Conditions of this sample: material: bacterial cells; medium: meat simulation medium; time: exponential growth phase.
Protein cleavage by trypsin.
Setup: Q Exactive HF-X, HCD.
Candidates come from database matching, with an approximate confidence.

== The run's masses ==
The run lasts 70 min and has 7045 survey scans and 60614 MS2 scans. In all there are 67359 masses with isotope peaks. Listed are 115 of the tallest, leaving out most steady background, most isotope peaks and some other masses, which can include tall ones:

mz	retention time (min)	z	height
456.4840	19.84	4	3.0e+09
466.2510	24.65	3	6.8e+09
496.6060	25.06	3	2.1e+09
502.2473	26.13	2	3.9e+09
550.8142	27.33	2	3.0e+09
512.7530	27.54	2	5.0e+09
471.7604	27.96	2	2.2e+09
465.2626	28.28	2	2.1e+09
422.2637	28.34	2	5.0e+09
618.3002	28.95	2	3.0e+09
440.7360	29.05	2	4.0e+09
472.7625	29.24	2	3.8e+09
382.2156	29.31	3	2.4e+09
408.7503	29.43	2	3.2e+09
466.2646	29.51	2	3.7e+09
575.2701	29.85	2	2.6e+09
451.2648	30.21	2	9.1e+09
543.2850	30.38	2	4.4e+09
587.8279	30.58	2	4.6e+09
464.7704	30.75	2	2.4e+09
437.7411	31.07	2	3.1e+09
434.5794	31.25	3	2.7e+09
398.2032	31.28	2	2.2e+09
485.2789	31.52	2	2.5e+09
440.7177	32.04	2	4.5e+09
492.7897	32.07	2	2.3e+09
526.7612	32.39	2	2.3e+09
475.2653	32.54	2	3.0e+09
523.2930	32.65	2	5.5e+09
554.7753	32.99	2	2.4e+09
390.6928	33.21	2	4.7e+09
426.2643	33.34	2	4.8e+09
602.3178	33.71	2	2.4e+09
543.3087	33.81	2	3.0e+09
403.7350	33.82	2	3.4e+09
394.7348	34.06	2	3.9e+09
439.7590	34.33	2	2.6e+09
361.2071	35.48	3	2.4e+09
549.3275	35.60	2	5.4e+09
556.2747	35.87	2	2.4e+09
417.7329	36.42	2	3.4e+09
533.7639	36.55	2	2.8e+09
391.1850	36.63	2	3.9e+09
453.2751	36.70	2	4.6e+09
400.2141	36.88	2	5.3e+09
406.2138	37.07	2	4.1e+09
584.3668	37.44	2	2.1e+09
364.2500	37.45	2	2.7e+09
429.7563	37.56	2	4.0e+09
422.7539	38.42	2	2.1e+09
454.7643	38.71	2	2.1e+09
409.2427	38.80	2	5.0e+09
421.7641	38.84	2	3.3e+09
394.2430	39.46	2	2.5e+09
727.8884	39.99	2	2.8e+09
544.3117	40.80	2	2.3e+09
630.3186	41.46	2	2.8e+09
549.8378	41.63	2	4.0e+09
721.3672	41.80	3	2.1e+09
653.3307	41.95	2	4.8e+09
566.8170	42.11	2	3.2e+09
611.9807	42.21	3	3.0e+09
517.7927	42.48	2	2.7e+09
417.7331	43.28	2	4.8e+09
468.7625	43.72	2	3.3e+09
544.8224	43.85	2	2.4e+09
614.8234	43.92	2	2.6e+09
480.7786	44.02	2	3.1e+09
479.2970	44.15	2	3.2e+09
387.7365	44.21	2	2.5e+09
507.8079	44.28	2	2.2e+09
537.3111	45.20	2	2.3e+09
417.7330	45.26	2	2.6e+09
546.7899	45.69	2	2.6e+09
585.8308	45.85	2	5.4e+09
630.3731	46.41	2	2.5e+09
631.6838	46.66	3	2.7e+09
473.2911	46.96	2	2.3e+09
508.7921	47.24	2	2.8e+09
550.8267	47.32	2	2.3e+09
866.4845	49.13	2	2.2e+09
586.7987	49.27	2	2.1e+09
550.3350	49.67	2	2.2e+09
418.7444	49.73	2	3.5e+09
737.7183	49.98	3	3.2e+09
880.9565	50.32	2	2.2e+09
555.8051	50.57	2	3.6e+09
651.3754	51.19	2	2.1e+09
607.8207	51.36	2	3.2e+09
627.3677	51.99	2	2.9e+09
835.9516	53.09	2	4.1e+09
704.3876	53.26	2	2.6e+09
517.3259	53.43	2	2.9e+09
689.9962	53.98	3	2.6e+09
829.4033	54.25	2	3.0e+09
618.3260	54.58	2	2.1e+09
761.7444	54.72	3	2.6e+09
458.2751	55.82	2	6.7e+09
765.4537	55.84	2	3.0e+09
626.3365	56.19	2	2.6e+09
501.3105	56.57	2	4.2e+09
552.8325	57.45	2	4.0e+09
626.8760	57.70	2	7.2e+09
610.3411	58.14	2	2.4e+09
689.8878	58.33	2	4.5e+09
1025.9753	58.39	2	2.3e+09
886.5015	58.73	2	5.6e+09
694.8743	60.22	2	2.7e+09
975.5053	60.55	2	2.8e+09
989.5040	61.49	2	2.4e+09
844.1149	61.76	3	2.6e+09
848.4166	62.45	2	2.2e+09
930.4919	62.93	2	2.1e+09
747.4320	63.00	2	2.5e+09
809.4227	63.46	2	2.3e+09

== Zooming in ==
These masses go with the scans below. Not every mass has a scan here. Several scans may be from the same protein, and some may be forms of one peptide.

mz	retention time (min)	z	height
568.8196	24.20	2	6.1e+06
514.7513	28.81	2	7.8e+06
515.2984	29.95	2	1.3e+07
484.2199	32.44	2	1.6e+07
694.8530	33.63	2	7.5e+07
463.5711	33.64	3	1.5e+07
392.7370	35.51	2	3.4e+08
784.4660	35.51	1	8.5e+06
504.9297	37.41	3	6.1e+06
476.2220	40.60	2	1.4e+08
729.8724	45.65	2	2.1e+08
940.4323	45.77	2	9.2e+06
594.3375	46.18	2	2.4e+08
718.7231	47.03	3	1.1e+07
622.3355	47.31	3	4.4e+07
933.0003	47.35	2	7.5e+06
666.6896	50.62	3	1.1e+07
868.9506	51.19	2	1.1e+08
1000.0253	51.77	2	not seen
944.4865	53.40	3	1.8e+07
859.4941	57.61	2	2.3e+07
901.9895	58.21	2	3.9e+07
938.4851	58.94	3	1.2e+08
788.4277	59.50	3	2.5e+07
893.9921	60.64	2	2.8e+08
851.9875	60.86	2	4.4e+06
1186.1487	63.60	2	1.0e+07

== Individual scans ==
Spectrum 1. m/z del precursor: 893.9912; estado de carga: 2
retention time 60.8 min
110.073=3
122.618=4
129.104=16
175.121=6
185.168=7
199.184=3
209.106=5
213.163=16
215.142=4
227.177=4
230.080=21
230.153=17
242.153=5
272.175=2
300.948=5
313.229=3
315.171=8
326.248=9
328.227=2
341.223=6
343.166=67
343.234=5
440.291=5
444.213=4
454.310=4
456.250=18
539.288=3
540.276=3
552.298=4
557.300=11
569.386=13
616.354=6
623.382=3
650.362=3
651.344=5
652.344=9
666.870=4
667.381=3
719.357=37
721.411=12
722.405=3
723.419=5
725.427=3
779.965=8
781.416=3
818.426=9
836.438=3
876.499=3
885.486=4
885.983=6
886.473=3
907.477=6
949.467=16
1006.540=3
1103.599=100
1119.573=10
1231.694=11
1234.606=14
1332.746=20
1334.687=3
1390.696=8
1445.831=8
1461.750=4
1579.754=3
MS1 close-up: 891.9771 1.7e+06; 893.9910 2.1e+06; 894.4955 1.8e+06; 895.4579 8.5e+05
Annotation: 175.121 [y1] | 185.168 [a2] | 213.163 [b2] | 242.153 [int LAG] | 326.248 [b3] | 341.223 [int LAGV] | 343.166 [int AGVD] | 454.310 [b5] | 719.357 [y7] | 725.427 [b8] | 818.426 [y8] | 885.486 [parent-NH3²⁺] | 885.983 [parent-NH3²⁺ 13C] | 949.467 [y9] | 1119.573 [y11] | 1234.606 [y12] | 1390.696 [y14]
Rank 1: VLLAGVDGIMVPGGFGER (confidence 99%)
From: CTP synthase (pyrG, A0A9Q3SX49)

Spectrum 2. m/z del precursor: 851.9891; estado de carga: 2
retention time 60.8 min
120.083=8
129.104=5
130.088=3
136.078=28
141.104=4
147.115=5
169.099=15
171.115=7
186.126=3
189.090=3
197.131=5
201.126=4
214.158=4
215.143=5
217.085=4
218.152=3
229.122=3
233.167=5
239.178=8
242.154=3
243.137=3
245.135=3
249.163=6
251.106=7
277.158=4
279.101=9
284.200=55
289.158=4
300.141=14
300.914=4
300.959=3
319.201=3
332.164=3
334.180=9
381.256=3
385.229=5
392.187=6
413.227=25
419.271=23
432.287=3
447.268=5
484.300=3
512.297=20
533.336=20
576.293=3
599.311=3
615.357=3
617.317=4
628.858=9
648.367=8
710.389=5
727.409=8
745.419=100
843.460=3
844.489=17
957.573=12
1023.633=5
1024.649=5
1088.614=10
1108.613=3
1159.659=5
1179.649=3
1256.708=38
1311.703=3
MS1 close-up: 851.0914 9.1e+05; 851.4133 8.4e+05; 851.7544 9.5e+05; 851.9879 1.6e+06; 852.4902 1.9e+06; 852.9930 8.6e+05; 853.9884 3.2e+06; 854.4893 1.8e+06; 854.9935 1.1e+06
Annotation: 129.104 [y1-H2O] | 130.088 [y1-NH3] | 136.078 [imm(Y)] | 141.104 [int PA-CO] | 147.115 [y1] | 169.099 [int PA] | 171.115 [b2] | 189.090 [int N[Deamidated]T-CO] | 197.131 [int VP] | 201.126 [y2-NH3] | 215.143 [int TL] | 217.085 [int N[Deamidated]T] | 218.152 [y2] | 245.135 [int ML] | 249.163 [int LY-CO] | 277.158 [int LY] | 284.200 [b3] | 300.141 [int PAM] | 319.201 [y3] | 332.164 [int YPA] | 334.180 [int GLY] | 413.227 [int PAML] | 419.271 [a4] | 432.287 [y4] | 447.268 [b4] | 512.297 [int PAMLV] | 533.336 [y5] | 599.311 [int PN[Deamidated]TLTA] | 615.357 [b6] | 628.858 [y12²⁺] | 648.367 [y6] | 710.389 [y13²⁺] | 727.409 [y7-H2O] | 745.419 [y7] | 844.489 [y8] | 957.573 [y9] | 1088.614 [y10] | 1159.659 [y11] | 1256.708 [y12]
Rank 1: LGLYPAMLVPN[Deamidated]TLTAK (confidence 99%)
From: CTP synthase (pyrG, A0A9Q3SX49)

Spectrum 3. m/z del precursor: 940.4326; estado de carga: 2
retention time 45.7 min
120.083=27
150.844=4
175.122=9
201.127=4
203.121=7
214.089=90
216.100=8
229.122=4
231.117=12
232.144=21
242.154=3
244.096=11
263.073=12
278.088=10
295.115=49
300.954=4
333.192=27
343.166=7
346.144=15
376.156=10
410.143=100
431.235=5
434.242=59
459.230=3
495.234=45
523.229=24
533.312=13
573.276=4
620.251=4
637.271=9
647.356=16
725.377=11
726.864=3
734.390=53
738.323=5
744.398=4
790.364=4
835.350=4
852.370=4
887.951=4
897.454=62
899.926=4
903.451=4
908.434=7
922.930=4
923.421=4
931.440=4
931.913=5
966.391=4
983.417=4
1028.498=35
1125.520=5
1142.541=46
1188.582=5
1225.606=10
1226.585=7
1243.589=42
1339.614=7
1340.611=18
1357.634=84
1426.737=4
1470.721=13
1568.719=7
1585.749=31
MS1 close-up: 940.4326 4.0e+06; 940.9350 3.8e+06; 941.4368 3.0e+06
Annotation: 120.083 [imm(F)] | 175.122 [y1] | 201.127 [int VT] | 216.100 [int NT] | 229.122 [int DI] | 231.117 [b2-CH4SO] | 232.144 [y2] | 263.073 [int M[Oxidation]D] | 295.115 [b2] | 333.192 [y3] | 343.166 [int DIN] | 346.144 [b3-CH4SO] | 376.156 [int M[Oxidation]DI] | 410.143 [b3] | 434.242 [y4] | 459.230 [b4-CH4SO] | 495.234 [a4] | 523.229 [b4] | 533.312 [y5] | 573.276 [b5-CH4SO] | 620.251 [b5-NH3] | 637.271 [b5] | 647.356 [y6] | 726.864 [y13-H2O²⁺] | 734.390 [y7] | 738.323 [b6] | 852.370 [b7] | 897.454 [y8] | 908.434 [parent-CH4SO²⁺] | 931.913 [parent-NH3²⁺] | 966.391 [b8-NH3] | 983.417 [b8] | 1028.498 [y9] | 1125.520 [y10-NH3] | 1142.541 [y10] | 1243.589 [y11] | 1339.614 [y12-H2O] | 1340.611 [y12-NH3] | 1357.634 [y12] | 1470.721 [y13] | 1568.719 [y14-NH3] | 1585.749 [y14]
Rank 1: FM[Oxidation]DINTNMYSNVTTGR (confidence 99%)
From: CTP synthase (pyrG, A0A9Q3SX49)

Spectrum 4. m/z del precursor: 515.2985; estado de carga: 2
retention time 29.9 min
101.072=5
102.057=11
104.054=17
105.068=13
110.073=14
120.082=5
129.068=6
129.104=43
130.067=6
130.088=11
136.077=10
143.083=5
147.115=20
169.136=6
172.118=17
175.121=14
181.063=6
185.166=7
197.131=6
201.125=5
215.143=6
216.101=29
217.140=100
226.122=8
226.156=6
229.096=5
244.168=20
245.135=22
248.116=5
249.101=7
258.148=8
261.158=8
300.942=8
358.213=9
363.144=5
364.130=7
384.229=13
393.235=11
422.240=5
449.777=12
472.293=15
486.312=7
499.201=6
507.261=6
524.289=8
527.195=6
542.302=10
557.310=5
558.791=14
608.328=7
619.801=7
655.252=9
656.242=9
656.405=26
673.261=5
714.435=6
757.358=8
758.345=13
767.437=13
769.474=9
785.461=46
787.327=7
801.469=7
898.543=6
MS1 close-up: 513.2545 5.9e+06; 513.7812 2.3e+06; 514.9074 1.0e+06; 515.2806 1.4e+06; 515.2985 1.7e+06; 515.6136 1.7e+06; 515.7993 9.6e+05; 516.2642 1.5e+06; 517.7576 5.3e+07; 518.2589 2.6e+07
Annotation: 102.057 [imm(E)] | 104.054 [imm(M)] | 129.104 [y1-H2O] | 130.088 [y1-NH3] | 147.115 [y1] | 217.140 [a2] | 226.156 [y2-H2O] | 244.168 [y2] | 245.135 [b2] | 358.213 [y3] | 384.229 [y7-H2O²⁺] | 393.235 [y7²⁺] | 449.777 [y8²⁺] | 486.312 [y4] | 785.461 [y7] | 898.543 [y8]
Rank 1: MIEGIKNPK (confidence 99%)
From: CTP synthase (pyrG, A0A9Q3SX49)

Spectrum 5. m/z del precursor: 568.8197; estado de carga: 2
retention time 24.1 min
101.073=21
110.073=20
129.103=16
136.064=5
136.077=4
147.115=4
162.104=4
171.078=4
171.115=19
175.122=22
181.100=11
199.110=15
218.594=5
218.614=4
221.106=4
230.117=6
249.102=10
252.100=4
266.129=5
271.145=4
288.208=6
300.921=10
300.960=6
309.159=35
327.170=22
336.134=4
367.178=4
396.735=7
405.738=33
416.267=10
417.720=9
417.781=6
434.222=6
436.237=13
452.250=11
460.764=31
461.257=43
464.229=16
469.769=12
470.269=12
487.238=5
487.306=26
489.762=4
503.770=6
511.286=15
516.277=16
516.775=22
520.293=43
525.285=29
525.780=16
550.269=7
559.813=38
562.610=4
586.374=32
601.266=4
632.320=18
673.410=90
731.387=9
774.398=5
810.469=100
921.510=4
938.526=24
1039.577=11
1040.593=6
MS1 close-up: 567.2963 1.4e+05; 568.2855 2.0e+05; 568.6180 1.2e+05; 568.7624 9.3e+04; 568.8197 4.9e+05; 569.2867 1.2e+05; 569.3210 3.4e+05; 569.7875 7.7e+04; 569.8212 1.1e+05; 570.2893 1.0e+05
Annotation: 101.073 [imm(Q)] | 110.073 [imm(H)] | 171.115 [a2] | 175.122 [y1] | 181.100 [b2-H2O] | 199.110 [b2] | 230.117 [int TQ] | 266.129 [int QH] | 288.208 [y2] | 309.159 [b3-H2O] | 327.170 [b3] | 367.178 [int TQH] | 396.735 [y7-H2O²⁺] | 405.738 [y7²⁺] | 416.267 [y3] | 436.237 [a4] | 460.764 [y8-H2O²⁺] | 461.257 [y8-NH3²⁺] | 464.229 [b4] | 469.769 [y8²⁺] | 470.269 [y8²⁺ 13C] | 487.306 [y4] | 511.286 [y9-H2O²⁺] | 520.293 [y9²⁺] | 559.813 [parent-H2O²⁺] | 586.374 [y5] | 632.320 [b6-H2O] | 673.410 [y6] | 810.469 [y7] | 921.510 [y8-NH3] | 938.526 [y8] | 1039.577 [y9]
Rank 1: PTQHSVAQLR (confidence 99%)
From: CTP synthase (pyrG, A0A9Q3SX49)

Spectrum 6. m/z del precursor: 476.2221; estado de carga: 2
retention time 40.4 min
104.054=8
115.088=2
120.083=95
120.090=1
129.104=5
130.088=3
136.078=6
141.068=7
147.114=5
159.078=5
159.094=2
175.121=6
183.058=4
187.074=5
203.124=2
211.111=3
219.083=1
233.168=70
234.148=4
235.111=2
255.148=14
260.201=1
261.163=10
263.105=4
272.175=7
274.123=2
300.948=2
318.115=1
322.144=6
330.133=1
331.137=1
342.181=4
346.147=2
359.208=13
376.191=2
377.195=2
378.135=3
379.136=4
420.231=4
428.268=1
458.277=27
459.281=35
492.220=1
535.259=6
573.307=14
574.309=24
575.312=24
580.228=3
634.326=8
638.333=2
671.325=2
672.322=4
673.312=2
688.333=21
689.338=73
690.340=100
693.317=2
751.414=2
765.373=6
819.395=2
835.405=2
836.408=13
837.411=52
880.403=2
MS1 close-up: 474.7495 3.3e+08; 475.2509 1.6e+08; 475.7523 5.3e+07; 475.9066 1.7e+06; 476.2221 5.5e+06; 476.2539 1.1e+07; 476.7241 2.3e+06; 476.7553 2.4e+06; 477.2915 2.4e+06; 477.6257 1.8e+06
Annotation: 104.054 [imm(M)] | 129.104 [y1-H2O] | 130.088 [y1-NH3] | 147.114 [y1] | 159.078 [a2] | 159.094 [imm(W)] | 187.074 [b2] | 234.148 [y2] | 318.115 [b3] | 420.231 [y3] | 535.259 [y4] | 634.326 [y5] | 765.373 [y6] | 880.403 [y7]
Rank 1: ADMVDWSK (confidence 90%)
From: CTP synthase (pyrG, A0A9Q3SX49)
Probable second peptide in the scan: LFDDVSPR, charge 2, m/z 474.75; its peaks: 175.121 [y1] | 261.163 [b2] | 272.175 [y2] | 359.208 [y3] | 376.191 [b3] | 458.277 [y4] | 573.307 [y5] | 688.333 [y6] | 835.405 [y7]

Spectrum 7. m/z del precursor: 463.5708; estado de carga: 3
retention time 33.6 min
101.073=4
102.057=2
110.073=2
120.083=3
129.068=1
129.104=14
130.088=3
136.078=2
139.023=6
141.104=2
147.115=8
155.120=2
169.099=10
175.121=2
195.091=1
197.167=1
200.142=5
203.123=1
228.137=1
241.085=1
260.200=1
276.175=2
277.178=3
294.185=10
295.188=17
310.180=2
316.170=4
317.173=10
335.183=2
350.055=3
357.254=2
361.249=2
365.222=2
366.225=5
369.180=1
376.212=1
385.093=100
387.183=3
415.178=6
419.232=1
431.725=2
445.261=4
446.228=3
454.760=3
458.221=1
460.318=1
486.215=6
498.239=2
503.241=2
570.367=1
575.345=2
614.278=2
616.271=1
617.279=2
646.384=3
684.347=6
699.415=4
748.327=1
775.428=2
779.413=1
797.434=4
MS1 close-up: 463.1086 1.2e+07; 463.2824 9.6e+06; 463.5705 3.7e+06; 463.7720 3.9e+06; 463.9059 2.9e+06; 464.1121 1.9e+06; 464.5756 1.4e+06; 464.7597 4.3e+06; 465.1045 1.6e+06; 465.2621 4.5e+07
Annotation: 101.073 [imm(Q)] | 102.057 [imm(E)] | 110.073 [imm(H)] | 129.104 [y1-H2O] | 130.088 [y1-NH3] | 136.078 [imm(Y)] | 147.115 [y1] | 195.091 [b2] | 260.200 [y2] | 361.249 [y3] | 387.183 [a4] | 415.178 [b4] | 458.221 [a5] | 460.318 [y4] | 486.215 [b5] | 575.345 [y5] | 614.278 [b6] | 646.384 [y6] | 775.428 [y7]
Rank 1: HGGYAQEADVTIK (confidence 90%)
From: CTP synthase (pyrG, A0A9Q3SX49)

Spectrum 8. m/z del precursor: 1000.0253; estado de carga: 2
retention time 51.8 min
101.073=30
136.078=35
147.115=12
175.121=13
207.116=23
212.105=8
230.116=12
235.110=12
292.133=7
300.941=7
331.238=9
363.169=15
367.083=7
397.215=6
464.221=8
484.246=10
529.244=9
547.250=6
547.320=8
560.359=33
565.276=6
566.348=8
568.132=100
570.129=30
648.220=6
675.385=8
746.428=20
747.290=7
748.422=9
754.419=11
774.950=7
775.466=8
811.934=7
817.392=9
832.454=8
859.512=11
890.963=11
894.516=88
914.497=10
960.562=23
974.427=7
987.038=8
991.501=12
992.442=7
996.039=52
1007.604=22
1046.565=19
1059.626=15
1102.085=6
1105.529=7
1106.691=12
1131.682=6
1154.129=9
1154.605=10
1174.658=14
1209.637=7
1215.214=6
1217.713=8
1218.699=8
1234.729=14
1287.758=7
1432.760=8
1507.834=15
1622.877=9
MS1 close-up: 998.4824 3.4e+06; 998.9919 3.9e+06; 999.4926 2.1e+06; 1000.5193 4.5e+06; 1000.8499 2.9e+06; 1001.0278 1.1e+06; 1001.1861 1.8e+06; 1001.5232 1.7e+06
Annotation: 101.073 [imm(Q)] | 136.078 [imm(Y)] | 147.115 [y1] | 331.238 [y3] | 547.320 [y5] | 774.950 [y15²⁺] | 832.454 [y16²⁺] | 894.516 [y8] | 974.427 [b10-H2O] | 991.501 [parent-NH3²⁺] | 992.442 [b10] | 1007.604 [y9] | 1105.529 [b11] | 1217.713 [y11-NH3] | 1234.729 [y11]
Rank 1: GDYN[Deamidated]GGTVQVIPHITDAIK (confidence 85%)
From: CTP synthase (pyrG, A0A9Q3SX49)

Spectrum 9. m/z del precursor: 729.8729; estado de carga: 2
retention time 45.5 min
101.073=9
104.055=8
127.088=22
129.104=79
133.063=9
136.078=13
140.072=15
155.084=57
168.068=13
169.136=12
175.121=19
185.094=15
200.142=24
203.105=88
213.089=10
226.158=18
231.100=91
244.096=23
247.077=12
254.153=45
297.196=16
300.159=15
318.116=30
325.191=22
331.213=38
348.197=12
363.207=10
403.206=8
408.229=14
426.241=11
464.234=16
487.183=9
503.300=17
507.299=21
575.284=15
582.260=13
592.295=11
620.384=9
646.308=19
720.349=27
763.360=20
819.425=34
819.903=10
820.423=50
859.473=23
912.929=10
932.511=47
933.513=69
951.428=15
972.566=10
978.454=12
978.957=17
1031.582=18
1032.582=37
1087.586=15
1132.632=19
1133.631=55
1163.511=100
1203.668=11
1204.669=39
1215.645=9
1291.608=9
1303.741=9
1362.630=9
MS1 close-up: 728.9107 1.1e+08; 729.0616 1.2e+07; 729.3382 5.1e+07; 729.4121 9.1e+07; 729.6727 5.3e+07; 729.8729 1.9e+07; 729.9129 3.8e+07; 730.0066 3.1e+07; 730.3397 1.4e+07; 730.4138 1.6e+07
Annotation: 101.073 [imm(Q)] | 175.121 [y1] | 244.096 [b2] | 487.183 [b4] | 503.300 [y5] | 582.260 [b5-H2O] | 859.473 [y8] | 972.566 [y9] | 1087.586 [y10] | 1215.645 [y11]
Rank 1: DQQDIENLGGTLR (confidence 90%)
From: CTP synthase (pyrG, A0A9Q3SX49) (or a close relative)
Probable second peptide in the scan: GPVATVLVQQGTMR, charge 2, m/z 728.91; its peaks: 155.084 [b2] | 254.153 [b3] | 325.191 [b4] | 426.241 [b5] | 464.234 [y4] | 592.295 [y5] | 720.349 [y6] | 819.425 [y7] | 932.511 [y8] | 1031.582 [y9] | 1132.632 [y10] | 1203.668 [y11]

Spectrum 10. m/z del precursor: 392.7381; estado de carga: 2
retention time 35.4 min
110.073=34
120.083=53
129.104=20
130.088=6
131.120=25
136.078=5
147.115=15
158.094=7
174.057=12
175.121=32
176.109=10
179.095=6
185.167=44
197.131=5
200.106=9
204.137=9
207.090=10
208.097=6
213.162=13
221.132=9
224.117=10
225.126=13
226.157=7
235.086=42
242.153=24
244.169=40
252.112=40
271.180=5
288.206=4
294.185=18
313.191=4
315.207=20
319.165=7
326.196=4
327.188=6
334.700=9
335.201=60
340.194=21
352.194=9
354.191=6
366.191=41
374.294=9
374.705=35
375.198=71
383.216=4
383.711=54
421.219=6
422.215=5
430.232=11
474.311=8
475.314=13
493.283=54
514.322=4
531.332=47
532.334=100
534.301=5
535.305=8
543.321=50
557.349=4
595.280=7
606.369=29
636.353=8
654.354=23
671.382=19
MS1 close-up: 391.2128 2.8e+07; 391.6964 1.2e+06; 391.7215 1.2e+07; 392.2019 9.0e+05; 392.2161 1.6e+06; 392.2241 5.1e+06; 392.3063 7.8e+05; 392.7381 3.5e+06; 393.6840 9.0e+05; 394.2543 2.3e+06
Annotation: 129.104 [y1-H2O] | 130.088 [y1-NH3] | 147.115 [y1] | 225.126 [b2-NH3] | 226.157 [y2-H2O] | 242.153 [b2] | 244.169 [y2] | 315.207 [y3] | 327.188 [y6-H2O²⁺] | 430.232 [y4] | 543.321 [y5] | 654.354 [y6-NH3] | 671.382 [y6]
Rank 1: LQIDAPK (confidence 99%)
From: CTP synthase (pyrG, A0A9Q3SX49)

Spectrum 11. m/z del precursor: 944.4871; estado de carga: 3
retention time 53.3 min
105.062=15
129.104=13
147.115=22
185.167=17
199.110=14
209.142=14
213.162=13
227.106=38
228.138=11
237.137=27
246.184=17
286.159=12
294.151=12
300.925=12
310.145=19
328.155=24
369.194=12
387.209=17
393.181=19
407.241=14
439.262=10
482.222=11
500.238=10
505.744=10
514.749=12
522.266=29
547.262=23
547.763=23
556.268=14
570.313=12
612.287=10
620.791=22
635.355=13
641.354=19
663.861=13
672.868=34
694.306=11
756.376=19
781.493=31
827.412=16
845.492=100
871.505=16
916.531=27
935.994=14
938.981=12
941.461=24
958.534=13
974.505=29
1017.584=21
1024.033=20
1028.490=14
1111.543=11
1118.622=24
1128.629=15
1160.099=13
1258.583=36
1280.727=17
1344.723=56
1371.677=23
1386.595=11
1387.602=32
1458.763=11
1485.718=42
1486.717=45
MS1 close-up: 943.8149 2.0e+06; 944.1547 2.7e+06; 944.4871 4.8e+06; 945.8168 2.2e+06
Annotation: 129.104 [y1-H2O] | 147.115 [y1] | 185.167 [int VL-CO] | 199.110 [int PE-CO] | 209.142 [a2] | 213.162 [int VL] | 227.106 [int PE] | 228.138 [int LN] | 237.137 [b2] | 294.151 [y2] | 310.145 [int PET-H2O] | 328.155 [int PET] | 407.241 [b4] | 439.262 [int PIID] | 500.238 [int PETTA] | 505.744 [b10-H2O²⁺] | 514.749 [b10²⁺] | 522.266 [y4] | 556.268 [b11-H2O²⁺] | 570.313 [b5] | 620.791 [b12-H2O²⁺] | 635.355 [y5] | 641.354 [b6] | 663.861 [y12-H2O²⁺] | 672.868 [y12²⁺] | 756.376 [b7] | 781.493 [y7-CH4SO] | 827.412 [b8] | 845.492 [y7] | 916.531 [y8] | 935.994 [y17-H2O²⁺] | 941.461 [b9] | 1017.584 [y9] | 1028.490 [b10] | 1111.543 [b11-H2O] | 1118.622 [y10] | 1258.583 [b12] | 1280.727 [y12-CH4SO] | 1344.723 [y12] | 1371.677 [b13] | 1458.763 [y13] | 1485.718 [b14] | 1486.717 [b14 13C]
Rank 1: HVLGYADANSTELNPETTAPIIDLM[Oxidation]K with an M+2 precursor (confidence 99%)
From: CTP synthase (pyrG, A0A9Q3SX49)

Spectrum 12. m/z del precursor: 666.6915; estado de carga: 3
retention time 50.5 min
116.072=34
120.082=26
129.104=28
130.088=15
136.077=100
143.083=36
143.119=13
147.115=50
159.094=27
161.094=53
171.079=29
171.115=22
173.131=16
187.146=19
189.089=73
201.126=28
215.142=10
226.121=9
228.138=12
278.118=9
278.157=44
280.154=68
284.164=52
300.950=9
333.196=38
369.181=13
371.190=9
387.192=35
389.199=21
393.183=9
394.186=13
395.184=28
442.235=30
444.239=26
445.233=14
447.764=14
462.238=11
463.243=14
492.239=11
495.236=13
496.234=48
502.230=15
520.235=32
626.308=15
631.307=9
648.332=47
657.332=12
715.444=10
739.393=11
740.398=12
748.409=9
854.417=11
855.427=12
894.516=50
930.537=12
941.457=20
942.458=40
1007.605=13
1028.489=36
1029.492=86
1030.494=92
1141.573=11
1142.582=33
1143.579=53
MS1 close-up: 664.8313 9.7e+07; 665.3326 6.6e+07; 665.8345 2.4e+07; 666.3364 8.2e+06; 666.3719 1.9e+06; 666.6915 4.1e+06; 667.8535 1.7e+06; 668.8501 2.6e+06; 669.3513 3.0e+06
Relative to scan 8, this peptide measures about 0.98 Da lighter. Recurring here: scan 8's y1, y8 and y9.
Annotation: 129.104 [y1-H2O] | 130.088 [y1-NH3] | 136.077 [imm(Y)] | 147.115 [y1] | 447.764 [y8²⁺] | 894.516 [y8] | 1007.605 [y9]
Rank 1: GDYNGGTVQVIPHITDAIK (confidence 60%)
From: CTP synthase (pyrG, A0A9Q3SX49), if the peptide is right

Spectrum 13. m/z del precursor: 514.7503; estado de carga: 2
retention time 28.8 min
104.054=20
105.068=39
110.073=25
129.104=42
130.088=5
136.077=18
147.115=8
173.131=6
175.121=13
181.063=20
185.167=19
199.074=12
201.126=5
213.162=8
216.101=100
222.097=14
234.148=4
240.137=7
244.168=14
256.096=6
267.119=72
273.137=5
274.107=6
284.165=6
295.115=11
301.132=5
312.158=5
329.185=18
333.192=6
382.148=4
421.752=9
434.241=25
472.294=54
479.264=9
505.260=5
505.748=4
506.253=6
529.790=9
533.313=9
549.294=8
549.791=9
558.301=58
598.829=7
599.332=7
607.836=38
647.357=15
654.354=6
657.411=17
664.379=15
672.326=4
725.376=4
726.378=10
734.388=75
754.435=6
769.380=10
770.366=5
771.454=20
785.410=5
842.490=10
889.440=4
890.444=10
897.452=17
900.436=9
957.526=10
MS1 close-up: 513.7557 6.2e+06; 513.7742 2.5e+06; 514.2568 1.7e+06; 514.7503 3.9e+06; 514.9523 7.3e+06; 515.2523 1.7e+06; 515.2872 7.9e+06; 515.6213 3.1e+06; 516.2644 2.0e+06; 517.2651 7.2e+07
Compared with scan 3, this peptide measures about 851.36 Da lighter. Shared peaks include scan 3's y1, y3, y4, y5, y6, y7 and y8.
Annotation: 104.054 [imm(M)] | 136.077 [imm(Y)] | 175.121 [y1] | 267.119 [a2] | 295.115 [b2] | 333.192 [y3] | 382.148 [b3] | 434.241 [y4] | 505.748 [parent-H2O²⁺] | 533.313 [y5] | 647.357 [y6] | 734.388 [y7] | 897.452 [y8]
Rank 1: MYSNVTTGR (confidence 99%)
From: CTP synthase (pyrG, A0A9Q3SX49)

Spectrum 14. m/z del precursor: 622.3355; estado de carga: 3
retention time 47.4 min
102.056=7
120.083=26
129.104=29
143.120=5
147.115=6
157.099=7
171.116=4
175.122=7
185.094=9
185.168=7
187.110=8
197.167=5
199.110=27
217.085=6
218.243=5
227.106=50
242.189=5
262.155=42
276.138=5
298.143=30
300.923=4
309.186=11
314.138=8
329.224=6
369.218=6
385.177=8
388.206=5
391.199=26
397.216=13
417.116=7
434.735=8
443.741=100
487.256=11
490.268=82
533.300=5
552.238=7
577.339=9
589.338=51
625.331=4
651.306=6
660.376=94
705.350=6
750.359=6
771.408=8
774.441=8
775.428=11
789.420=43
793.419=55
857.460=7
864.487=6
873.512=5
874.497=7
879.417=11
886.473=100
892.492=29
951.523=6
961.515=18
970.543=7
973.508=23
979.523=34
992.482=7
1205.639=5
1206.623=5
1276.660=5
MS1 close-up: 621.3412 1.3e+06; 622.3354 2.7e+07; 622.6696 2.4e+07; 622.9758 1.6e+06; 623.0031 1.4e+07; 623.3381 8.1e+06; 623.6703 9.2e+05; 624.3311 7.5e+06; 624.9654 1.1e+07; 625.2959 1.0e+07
Annotation: 102.056 [imm(E)] | 120.083 [imm(F)] | 143.120 [int AV-CO] | 157.099 [int SP-CO] | 171.116 [int AV] | 175.122 [y1] | 185.094 [int SP] | 187.110 [int VS] | 199.110 [int PE-CO] | 217.085 [int TD] | 227.106 [int PE] | 242.189 [b2] | 262.155 [y2] | 298.143 [int PEA] | 314.138 [int SPE] | 329.224 [b3] | 385.177 [int SPEA] | 388.206 [b7-H2O²⁺] | 391.199 [y3] | 397.216 [b7²⁺] | 434.735 [y8-H2O²⁺] | 443.741 [y8²⁺] | 487.256 [y9²⁺] | 490.268 [y4] | 577.339 [b5] | 589.338 [y5] | 625.331 [int PEAVVE] | 660.376 [y6] | 771.408 [y7-H2O] | 789.420 [y7] | 793.419 [b7] | 886.473 [y8] | 892.492 [b8] | 951.523 [a9] | 961.515 [b9-H2O] | 973.508 [y9] | 979.523 [b9] | 1276.660 [b12]
Rank 1: KISTFTDVSPEAVVESR (confidence 99%)
From: CTP synthase (pyrG, A0A9Q3SX49)

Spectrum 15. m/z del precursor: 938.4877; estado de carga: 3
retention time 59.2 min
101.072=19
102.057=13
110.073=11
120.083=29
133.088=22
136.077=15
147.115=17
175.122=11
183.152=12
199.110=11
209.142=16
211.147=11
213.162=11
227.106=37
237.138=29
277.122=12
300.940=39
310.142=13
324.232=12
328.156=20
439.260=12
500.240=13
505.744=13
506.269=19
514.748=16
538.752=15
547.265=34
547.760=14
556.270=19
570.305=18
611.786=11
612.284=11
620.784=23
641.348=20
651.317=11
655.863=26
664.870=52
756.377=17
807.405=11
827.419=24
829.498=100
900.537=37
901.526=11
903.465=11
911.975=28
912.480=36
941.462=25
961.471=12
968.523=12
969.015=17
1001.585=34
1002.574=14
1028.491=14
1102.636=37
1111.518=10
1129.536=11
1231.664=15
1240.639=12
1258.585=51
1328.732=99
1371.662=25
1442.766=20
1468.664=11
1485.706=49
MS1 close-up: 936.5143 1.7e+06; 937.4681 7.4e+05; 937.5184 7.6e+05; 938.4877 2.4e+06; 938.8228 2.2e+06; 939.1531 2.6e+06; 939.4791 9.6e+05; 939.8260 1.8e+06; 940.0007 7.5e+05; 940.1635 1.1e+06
Annotation: 102.057 [imm(E)] | 110.073 [imm(H)] | 136.077 [imm(Y)] | 147.115 [y1] | 183.152 [int PI-CO] | 199.110 [int PE-CO] | 209.142 [a2] | 211.147 [int PI] | 213.162 [int VL] | 227.106 [int PE] | 237.138 [b2] | 310.142 [int PET-H2O] | 324.232 [int PII] | 328.156 [int PET] | 439.260 [int PIID] | 500.240 [int PETTA] | 505.744 [b10-H2O²⁺] | 506.269 [y4] | 514.748 [b10²⁺] | 556.270 [b11-H2O²⁺] | 570.305 [b5] | 620.784 [b12-H2O²⁺] | 641.348 [b6] | 655.863 [y12-H2O²⁺] | 664.870 [y12²⁺] | 756.377 [b7] | 827.419 [b8] | 829.498 [y7] | 900.537 [y8] | 941.462 [b9] | 1001.585 [y9] | 1028.491 [b10] | 1102.636 [y10] | 1111.518 [b11-H2O] | 1129.536 [b11] | 1231.664 [y11] | 1258.585 [b12] | 1328.732 [y12] | 1371.662 [b13] | 1442.766 [y13] | 1468.664 [b14-NH3] | 1485.706 [b14]
Rank 1: HVLGYADANSTELNPETTAPIIDLMK (confidence 99%)
From: CTP synthase (pyrG, A0A9Q3SX49)

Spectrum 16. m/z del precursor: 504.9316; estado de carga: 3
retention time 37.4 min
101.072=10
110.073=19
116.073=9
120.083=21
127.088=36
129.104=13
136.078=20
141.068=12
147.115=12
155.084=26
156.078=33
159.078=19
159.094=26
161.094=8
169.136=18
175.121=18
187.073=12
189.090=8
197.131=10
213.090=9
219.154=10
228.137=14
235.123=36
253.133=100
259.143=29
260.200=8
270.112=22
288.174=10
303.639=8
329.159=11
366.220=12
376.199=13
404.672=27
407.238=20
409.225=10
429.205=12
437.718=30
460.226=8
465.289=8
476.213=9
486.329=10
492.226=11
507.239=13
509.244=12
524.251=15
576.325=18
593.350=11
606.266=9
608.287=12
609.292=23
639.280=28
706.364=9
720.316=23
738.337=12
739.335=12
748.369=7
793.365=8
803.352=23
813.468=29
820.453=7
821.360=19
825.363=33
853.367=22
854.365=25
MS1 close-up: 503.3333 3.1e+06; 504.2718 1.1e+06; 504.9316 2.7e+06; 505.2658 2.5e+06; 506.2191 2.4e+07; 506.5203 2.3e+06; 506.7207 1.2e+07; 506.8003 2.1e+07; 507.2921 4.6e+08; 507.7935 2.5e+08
Annotation: 101.072 [imm(Q)] | 110.073 [imm(H)] | 136.078 [imm(Y)] | 156.078 [y1] | 235.123 [y2-H2O] | 253.133 [y2] | 303.639 [b5²⁺] | 329.159 [b3] | 366.220 [y3] | 465.289 [y4] | 492.226 [b4] | 576.325 [y5-NH3] | 593.350 [y5] | 606.266 [b5] | 720.316 [b7] | 793.365 [a8] | 803.352 [b8-H2O] | 821.360 [b8]
Rank 1: RGDYNGGTVQVIPH (confidence 99%)
From: CTP synthase (pyrG, A0A9Q3SX49)

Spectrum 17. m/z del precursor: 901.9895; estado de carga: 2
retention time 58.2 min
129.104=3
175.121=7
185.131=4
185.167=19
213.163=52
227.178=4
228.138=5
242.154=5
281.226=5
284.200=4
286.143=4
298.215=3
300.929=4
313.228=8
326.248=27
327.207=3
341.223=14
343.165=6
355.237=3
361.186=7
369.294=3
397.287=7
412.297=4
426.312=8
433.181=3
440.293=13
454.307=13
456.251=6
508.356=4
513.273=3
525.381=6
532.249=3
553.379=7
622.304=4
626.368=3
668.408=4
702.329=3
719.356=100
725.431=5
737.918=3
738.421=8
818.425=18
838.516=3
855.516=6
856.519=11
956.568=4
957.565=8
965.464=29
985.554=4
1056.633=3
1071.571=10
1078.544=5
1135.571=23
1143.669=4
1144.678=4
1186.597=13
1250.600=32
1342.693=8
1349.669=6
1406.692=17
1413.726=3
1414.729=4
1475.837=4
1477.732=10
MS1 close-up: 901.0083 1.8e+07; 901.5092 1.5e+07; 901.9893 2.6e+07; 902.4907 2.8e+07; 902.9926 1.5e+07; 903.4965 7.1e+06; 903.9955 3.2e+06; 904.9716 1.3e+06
Compared with scan 1, the neutral mass is about 16.00 Da heavier. The peaks in common include that scan's b2, b3, b5, b8, y1, y7 and y8. Moved by the same mass: scan 1's y9 to 965.464, y11 to 1135.571, y12 to 1250.600, y14 to 1406.692.
Annotation: 175.121 [y1] | 185.131 [int LA] | 185.167 [a2] | 213.163 [b2] | 227.178 [int LL] | 228.138 [int AGV] | 242.154 [int LAG] | 286.143 [int DGI] | 298.215 [int LLA] | 326.248 [b3] | 341.223 [int LAGV] | 343.165 [int AGVD] | 355.237 [int LLAG] | 361.186 [y3] | 397.287 [b4] | 426.312 [a5] | 433.181 [int DGIM[Oxidation]] | 454.307 [b5] | 525.381 [a6] | 553.379 [b6] | 622.304 [y6] | 668.408 [b7] | 702.329 [y7-NH3] | 719.356 [y7] | 725.431 [b8] | 818.425 [y8] | 838.516 [b9] | 965.464 [y9] | 985.554 [b10] | 1071.571 [y11-CH4SO] | 1078.544 [y10] | 1135.571 [y11] | 1186.597 [y12-CH4SO] | 1250.600 [y12] | 1342.693 [y14-CH4SO] | 1349.669 [y13] | 1406.692 [y14] | 1413.726 [y15-CH4SO] | 1414.729 [y15-CH4SO 13C] | 1477.732 [y15]
Rank 1: VLLAGVDGIM[Oxidation]VPGGFGER (confidence 99%)
From: CTP synthase (pyrG, A0A9Q3SX49)

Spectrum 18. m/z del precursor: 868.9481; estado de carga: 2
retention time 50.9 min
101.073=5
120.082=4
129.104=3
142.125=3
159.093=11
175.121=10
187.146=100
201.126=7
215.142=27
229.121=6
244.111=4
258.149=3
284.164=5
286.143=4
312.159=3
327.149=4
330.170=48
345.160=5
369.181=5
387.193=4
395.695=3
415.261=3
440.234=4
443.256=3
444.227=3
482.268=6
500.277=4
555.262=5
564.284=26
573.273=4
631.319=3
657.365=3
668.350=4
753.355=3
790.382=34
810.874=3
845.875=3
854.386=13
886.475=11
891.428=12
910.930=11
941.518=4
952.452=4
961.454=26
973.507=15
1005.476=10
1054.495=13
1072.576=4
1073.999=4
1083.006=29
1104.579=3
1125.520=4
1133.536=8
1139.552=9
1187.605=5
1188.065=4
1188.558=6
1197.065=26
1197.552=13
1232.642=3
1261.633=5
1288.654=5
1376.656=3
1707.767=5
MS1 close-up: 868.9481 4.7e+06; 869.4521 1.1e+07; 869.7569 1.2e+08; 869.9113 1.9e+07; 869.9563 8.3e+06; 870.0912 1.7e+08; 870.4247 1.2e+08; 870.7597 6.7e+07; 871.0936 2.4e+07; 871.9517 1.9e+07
Against scan 14, this peptide measures about 128.10 Da lighter. The peaks in common include that scan's y1, y8 and y9. Shifted by that mass: that scan's b3 to 201.126 (b2 here).
Annotation: 120.082 [imm(F)] | 175.121 [y1] | 201.126 [b2] | 284.164 [b3-H2O] | 886.475 [y8] | 973.507 [y9] | 1072.576 [y10] | 1187.605 [y11] | 1288.654 [y12]
Rank 1: ISTFTDVSPEAVVESR (confidence 90%)
From: CTP synthase (pyrG, A0A9Q3SX49)

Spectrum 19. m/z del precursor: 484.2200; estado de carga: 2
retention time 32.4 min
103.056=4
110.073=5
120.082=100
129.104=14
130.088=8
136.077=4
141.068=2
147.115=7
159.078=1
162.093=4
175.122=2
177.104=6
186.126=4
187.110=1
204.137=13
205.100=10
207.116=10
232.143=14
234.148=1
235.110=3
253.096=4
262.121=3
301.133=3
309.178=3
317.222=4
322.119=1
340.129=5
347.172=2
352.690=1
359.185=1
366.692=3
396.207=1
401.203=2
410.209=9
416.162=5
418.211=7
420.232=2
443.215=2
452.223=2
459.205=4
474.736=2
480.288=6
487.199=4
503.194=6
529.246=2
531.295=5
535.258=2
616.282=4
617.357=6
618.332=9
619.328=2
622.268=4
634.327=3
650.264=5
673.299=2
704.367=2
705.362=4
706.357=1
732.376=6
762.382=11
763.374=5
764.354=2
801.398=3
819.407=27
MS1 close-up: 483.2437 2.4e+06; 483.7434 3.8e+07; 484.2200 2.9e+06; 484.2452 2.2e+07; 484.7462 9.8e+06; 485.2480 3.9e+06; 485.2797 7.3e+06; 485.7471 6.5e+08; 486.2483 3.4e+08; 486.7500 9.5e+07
Relative to scan 6, this peptide measures about 16.00 Da heavier. The peaks in common include that scan's y1, y2, y3, y4 and y5.
Annotation: 129.104 [y1-H2O] | 130.088 [y1-NH3] | 147.115 [y1] | 159.078 [a2] | 234.148 [y2] | 420.232 [y3] | 452.223 [parent-CH4SO²⁺] | 535.258 [y4] | 634.327 [y5]
Rank 1: ADM[Oxidation]VDWSK (confidence 90%)
From: CTP synthase (pyrG, A0A9Q3SX49)

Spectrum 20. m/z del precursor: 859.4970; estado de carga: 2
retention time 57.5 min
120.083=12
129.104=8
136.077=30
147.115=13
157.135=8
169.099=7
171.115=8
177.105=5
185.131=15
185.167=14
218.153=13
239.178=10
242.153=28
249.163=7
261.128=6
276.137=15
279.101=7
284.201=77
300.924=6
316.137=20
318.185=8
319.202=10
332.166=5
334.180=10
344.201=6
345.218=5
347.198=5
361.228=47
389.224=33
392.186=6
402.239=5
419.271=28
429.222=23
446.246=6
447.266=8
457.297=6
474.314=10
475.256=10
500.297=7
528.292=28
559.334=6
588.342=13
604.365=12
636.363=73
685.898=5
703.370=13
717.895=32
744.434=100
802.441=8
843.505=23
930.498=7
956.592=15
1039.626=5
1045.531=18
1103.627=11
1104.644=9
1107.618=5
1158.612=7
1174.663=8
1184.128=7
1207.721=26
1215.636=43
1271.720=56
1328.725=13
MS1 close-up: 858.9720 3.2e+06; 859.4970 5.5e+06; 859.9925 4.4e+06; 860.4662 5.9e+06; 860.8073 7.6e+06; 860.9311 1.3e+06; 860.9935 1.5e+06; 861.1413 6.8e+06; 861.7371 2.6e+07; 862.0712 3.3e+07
Compared with scan 2, this peptide measures about 15.02 Da heavier. The peaks in common include scan 2's b2, b3, b4, y1, y2 and y3. Shifted by that mass, divided by the ion's charge: scan 2's y10 to 1103.627, y11 to 1174.663, y12 to 1271.720, y12²⁺ to 636.363, y13²⁺ to 717.895.
Annotation: 129.104 [y1-H2O] | 136.077 [imm(Y)] | 147.115 [y1] | 169.099 [int PA] | 171.115 [b2] | 218.153 [y2] | 261.128 [int YP] | 284.201 [b3] | 316.137 [int PAM[Oxidation]] | 319.202 [y3] | 332.166 [int YPA] | 334.180 [int GLY] | 419.271 [a4] | 429.222 [int PAM[Oxidation]L] | 447.266 [b4] | 528.292 [int PAM[Oxidation]LV] | 604.365 [y12-CH4SO²⁺] | 636.363 [y12²⁺] | 685.898 [y13-CH4SO²⁺] | 717.895 [y13²⁺] | 744.434 [y7] | 843.505 [y8] | 956.592 [y9] | 1039.626 [y10-CH4SO] | 1103.627 [y10] | 1174.663 [y11] | 1207.721 [y12-CH4SO] | 1271.720 [y12]
Rank 1: LGLYPAM[Oxidation]LVPNTLTAK (confidence 99%)
From: CTP synthase (pyrG, A0A9Q3SX49)
Probable second peptide in the scan: LAGFIGLDQVDIQEAK, charge 2, m/z 858.97; its peaks: 185.131 [b2] | 242.153 [b3] | 347.198 [y3] | 389.224 [b4] | 475.256 [y4] | 559.334 [b6] | 588.342 [y5] | 703.370 [y6] | 802.441 [y7] | 930.498 [y8] | 1045.531 [y9] | 1158.612 [y10] | 1215.636 [y11] | 1328.725 [y12]

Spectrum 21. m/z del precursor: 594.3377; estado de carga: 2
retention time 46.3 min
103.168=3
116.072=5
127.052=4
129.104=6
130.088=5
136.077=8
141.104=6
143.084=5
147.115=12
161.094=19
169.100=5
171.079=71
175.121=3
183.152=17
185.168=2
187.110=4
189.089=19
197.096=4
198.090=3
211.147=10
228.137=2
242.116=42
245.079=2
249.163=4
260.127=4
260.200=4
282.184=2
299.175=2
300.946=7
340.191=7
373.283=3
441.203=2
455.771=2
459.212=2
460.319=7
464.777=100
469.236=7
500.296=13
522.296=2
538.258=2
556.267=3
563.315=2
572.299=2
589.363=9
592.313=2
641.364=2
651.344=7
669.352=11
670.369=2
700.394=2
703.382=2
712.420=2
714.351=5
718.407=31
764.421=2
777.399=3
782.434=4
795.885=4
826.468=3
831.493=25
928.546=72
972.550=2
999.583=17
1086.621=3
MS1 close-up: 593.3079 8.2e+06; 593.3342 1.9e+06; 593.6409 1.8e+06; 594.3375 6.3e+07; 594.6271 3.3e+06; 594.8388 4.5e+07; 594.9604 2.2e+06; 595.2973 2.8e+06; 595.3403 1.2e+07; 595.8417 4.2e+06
Annotation: 129.104 [y1-H2O] | 130.088 [y1-NH3] | 141.104 [int AP-CO] | 147.115 [y1] | 161.094 [a2] | 169.100 [int AP] | 171.079 [b2-H2O] | 183.152 [int PL-CO] | 189.089 [b2] | 211.147 [int PL] | 242.116 [b3-H2O] | 260.127 [b3] | 260.200 [y2] | 282.184 [int APL] | 340.191 [int PLE] | 373.283 [y3] | 455.771 [y8-H2O²⁺] | 459.212 [int LEES] | 460.319 [y4] | 464.777 [y8²⁺] | 469.236 [int PLEE] | 500.296 [y9²⁺] | 556.267 [int PLEES] | 589.363 [y5] | 669.352 [int PLEESL] | 700.394 [y6-H2O] | 718.407 [y6] | 831.493 [y7] | 928.546 [y8] | 999.583 [y9] | 1086.621 [y10]
Rank 1: TSAPLEESLIK (confidence 99%)
From: CTP synthase (pyrG, A0A9Q3SX49)

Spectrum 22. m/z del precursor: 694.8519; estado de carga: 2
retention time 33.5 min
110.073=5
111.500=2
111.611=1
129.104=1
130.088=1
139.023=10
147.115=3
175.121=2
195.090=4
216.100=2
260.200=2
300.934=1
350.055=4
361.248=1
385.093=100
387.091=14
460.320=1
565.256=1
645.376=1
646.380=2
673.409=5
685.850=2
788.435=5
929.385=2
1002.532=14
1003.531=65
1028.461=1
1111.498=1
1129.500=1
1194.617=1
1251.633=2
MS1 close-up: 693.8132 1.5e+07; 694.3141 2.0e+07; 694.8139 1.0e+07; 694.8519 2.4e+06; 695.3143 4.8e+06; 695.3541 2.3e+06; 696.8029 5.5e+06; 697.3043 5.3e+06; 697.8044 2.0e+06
Same neutral mass as scan 7, at another charge and at about the same time. Shared peaks include that scan's b2, y1, y2, y3, y4 and y6.
Annotation: 110.073 [imm(H)] | 129.104 [y1-H2O] | 130.088 [y1-NH3] | 147.115 [y1] | 195.090 [b2] | 260.200 [y2] | 361.248 [y3] | 460.320 [y4] | 565.256 [b11²⁺] | 646.380 [y6] | 685.850 [parent-H2O²⁺] | 929.385 [b9] | 1028.461 [b10] | 1111.498 [b11-H2O] | 1129.500 [b11] | 1194.617 [y11] | 1251.633 [y12]
Rank 1: HGGYAQEADVTIK (confidence 90%)
From: CTP synthase (pyrG, A0A9Q3SX49)

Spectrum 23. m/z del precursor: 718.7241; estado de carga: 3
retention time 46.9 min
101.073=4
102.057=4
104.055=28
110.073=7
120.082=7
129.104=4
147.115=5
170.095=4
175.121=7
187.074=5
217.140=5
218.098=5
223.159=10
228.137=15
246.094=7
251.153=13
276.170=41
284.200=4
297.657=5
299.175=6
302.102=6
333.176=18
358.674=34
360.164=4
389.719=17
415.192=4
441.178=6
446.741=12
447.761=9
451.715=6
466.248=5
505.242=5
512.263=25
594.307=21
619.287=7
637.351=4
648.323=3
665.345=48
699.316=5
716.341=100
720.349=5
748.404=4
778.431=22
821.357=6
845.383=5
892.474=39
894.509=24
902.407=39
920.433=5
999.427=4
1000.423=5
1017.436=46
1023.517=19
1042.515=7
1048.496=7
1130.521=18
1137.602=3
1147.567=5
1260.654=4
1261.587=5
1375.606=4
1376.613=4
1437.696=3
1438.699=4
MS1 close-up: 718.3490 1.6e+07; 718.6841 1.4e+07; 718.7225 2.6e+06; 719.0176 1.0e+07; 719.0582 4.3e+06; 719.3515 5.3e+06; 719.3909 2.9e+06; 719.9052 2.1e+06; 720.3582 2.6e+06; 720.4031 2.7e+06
Against scan 8, the neutral mass is about 155.11 Da heavier. Shared peaks include that scan's y1 and y8. Moved by the same mass: that scan's b10 to 1147.567 (b11 here), b11 to 1260.654 (b12 here).
Annotation: 101.073 [imm(Q)] | 110.073 [imm(H)] | 129.104 [y1-H2O] | 147.115 [y1] | 447.761 [y8²⁺] | 451.715 [b9-H2O²⁺] | 821.357 [b8] | 894.509 [y8] | 920.433 [b9] | 1048.496 [b10] | 1130.521 [b11-NH3] | 1147.567 [b11] | 1260.654 [b12]
Rank 1: RGDYNGGTVQVIPHITDAIK (confidence 90%)
From: CTP synthase (pyrG, A0A9Q3SX49)
Probable second peptide in the scan: HISAGQALNMLDGEPNNDTR, charge 3, m/z 718.35; its peaks: 175.121 [y1] | 251.153 [b2] | 276.170 [y2] | 466.248 [b5] | 505.242 [y4] | 594.307 [b6] | 619.287 [y5] | 665.345 [b7] | 716.341 [y6] | 778.431 [b8] | 845.383 [y7] | 892.474 [b9] | 902.407 [y8] | 1017.436 [y9] | 1023.517 [b10] | 1375.606 [y12] | 1437.696 [b14]

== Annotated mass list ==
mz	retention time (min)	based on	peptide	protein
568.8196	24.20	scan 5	PTQHSVAQLR	pyrG
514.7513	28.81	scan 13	MYSNVTTGR	pyrG
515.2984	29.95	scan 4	MIEGIKNPK	pyrG
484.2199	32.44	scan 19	ADM[Oxidation]VDWSK	pyrG
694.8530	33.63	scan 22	HGGYAQEADVTIK	pyrG
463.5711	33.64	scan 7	HGGYAQEADVTIK	pyrG
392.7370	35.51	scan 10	LQIDAPK	pyrG
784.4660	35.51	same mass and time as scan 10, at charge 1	LQIDAPK	pyrG
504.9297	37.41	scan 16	RGDYNGGTVQVIPH	pyrG
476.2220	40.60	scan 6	ADMVDWSK	pyrG
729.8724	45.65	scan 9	DQQDIENLGGTLR	pyrG (or a close relative)
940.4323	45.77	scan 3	FM[Oxidation]DINTNMYSNVTTGR	pyrG
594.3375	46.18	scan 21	TSAPLEESLIK	pyrG
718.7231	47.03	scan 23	RGDYNGGTVQVIPHITDAIK	pyrG
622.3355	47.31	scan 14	KISTFTDVSPEAVVESR	pyrG
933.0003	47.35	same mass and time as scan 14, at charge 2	KISTFTDVSPEAVVESR	pyrG
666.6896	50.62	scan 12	GDYNGGTVQVIPHITDAIK (uncertain)	pyrG, if the peptide is right
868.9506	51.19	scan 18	ISTFTDVSPEAVVESR	pyrG
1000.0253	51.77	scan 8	GDYN[Deamidated]GGTVQVIPHITDAIK	pyrG
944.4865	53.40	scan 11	HVLGYADANSTELNPETTAPIIDLM[Oxidation]K with an M+2 precursor	pyrG
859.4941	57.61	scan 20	LGLYPAM[Oxidation]LVPNTLTAK	pyrG
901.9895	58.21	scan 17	VLLAGVDGIM[Oxidation]VPGGFGER	pyrG
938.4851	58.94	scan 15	HVLGYADANSTELNPETTAPIIDLMK	pyrG
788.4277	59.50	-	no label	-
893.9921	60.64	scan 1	VLLAGVDGIMVPGGFGER	pyrG
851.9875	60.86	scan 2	LGLYPAMLVPN[Deamidated]TLTAK	pyrG
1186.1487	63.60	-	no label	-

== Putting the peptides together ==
- Scans 1, 2, 3, 4, 5, 6, 7, 8, 9, 10, 11, 13, 14, 15, 16, 17, 18, 19, 20, 21, 22 and 23: 17 peptides of CTP synthase (pyrG, A0A9Q3SX49). These scans cover residues 82-97, 108-127, 195-204, 217-244, 269-292, 319-331, 345-362 and 398-452 of its 538 residues. 1 of the peptides could also come from a close relative. Scan 12 may belong here too.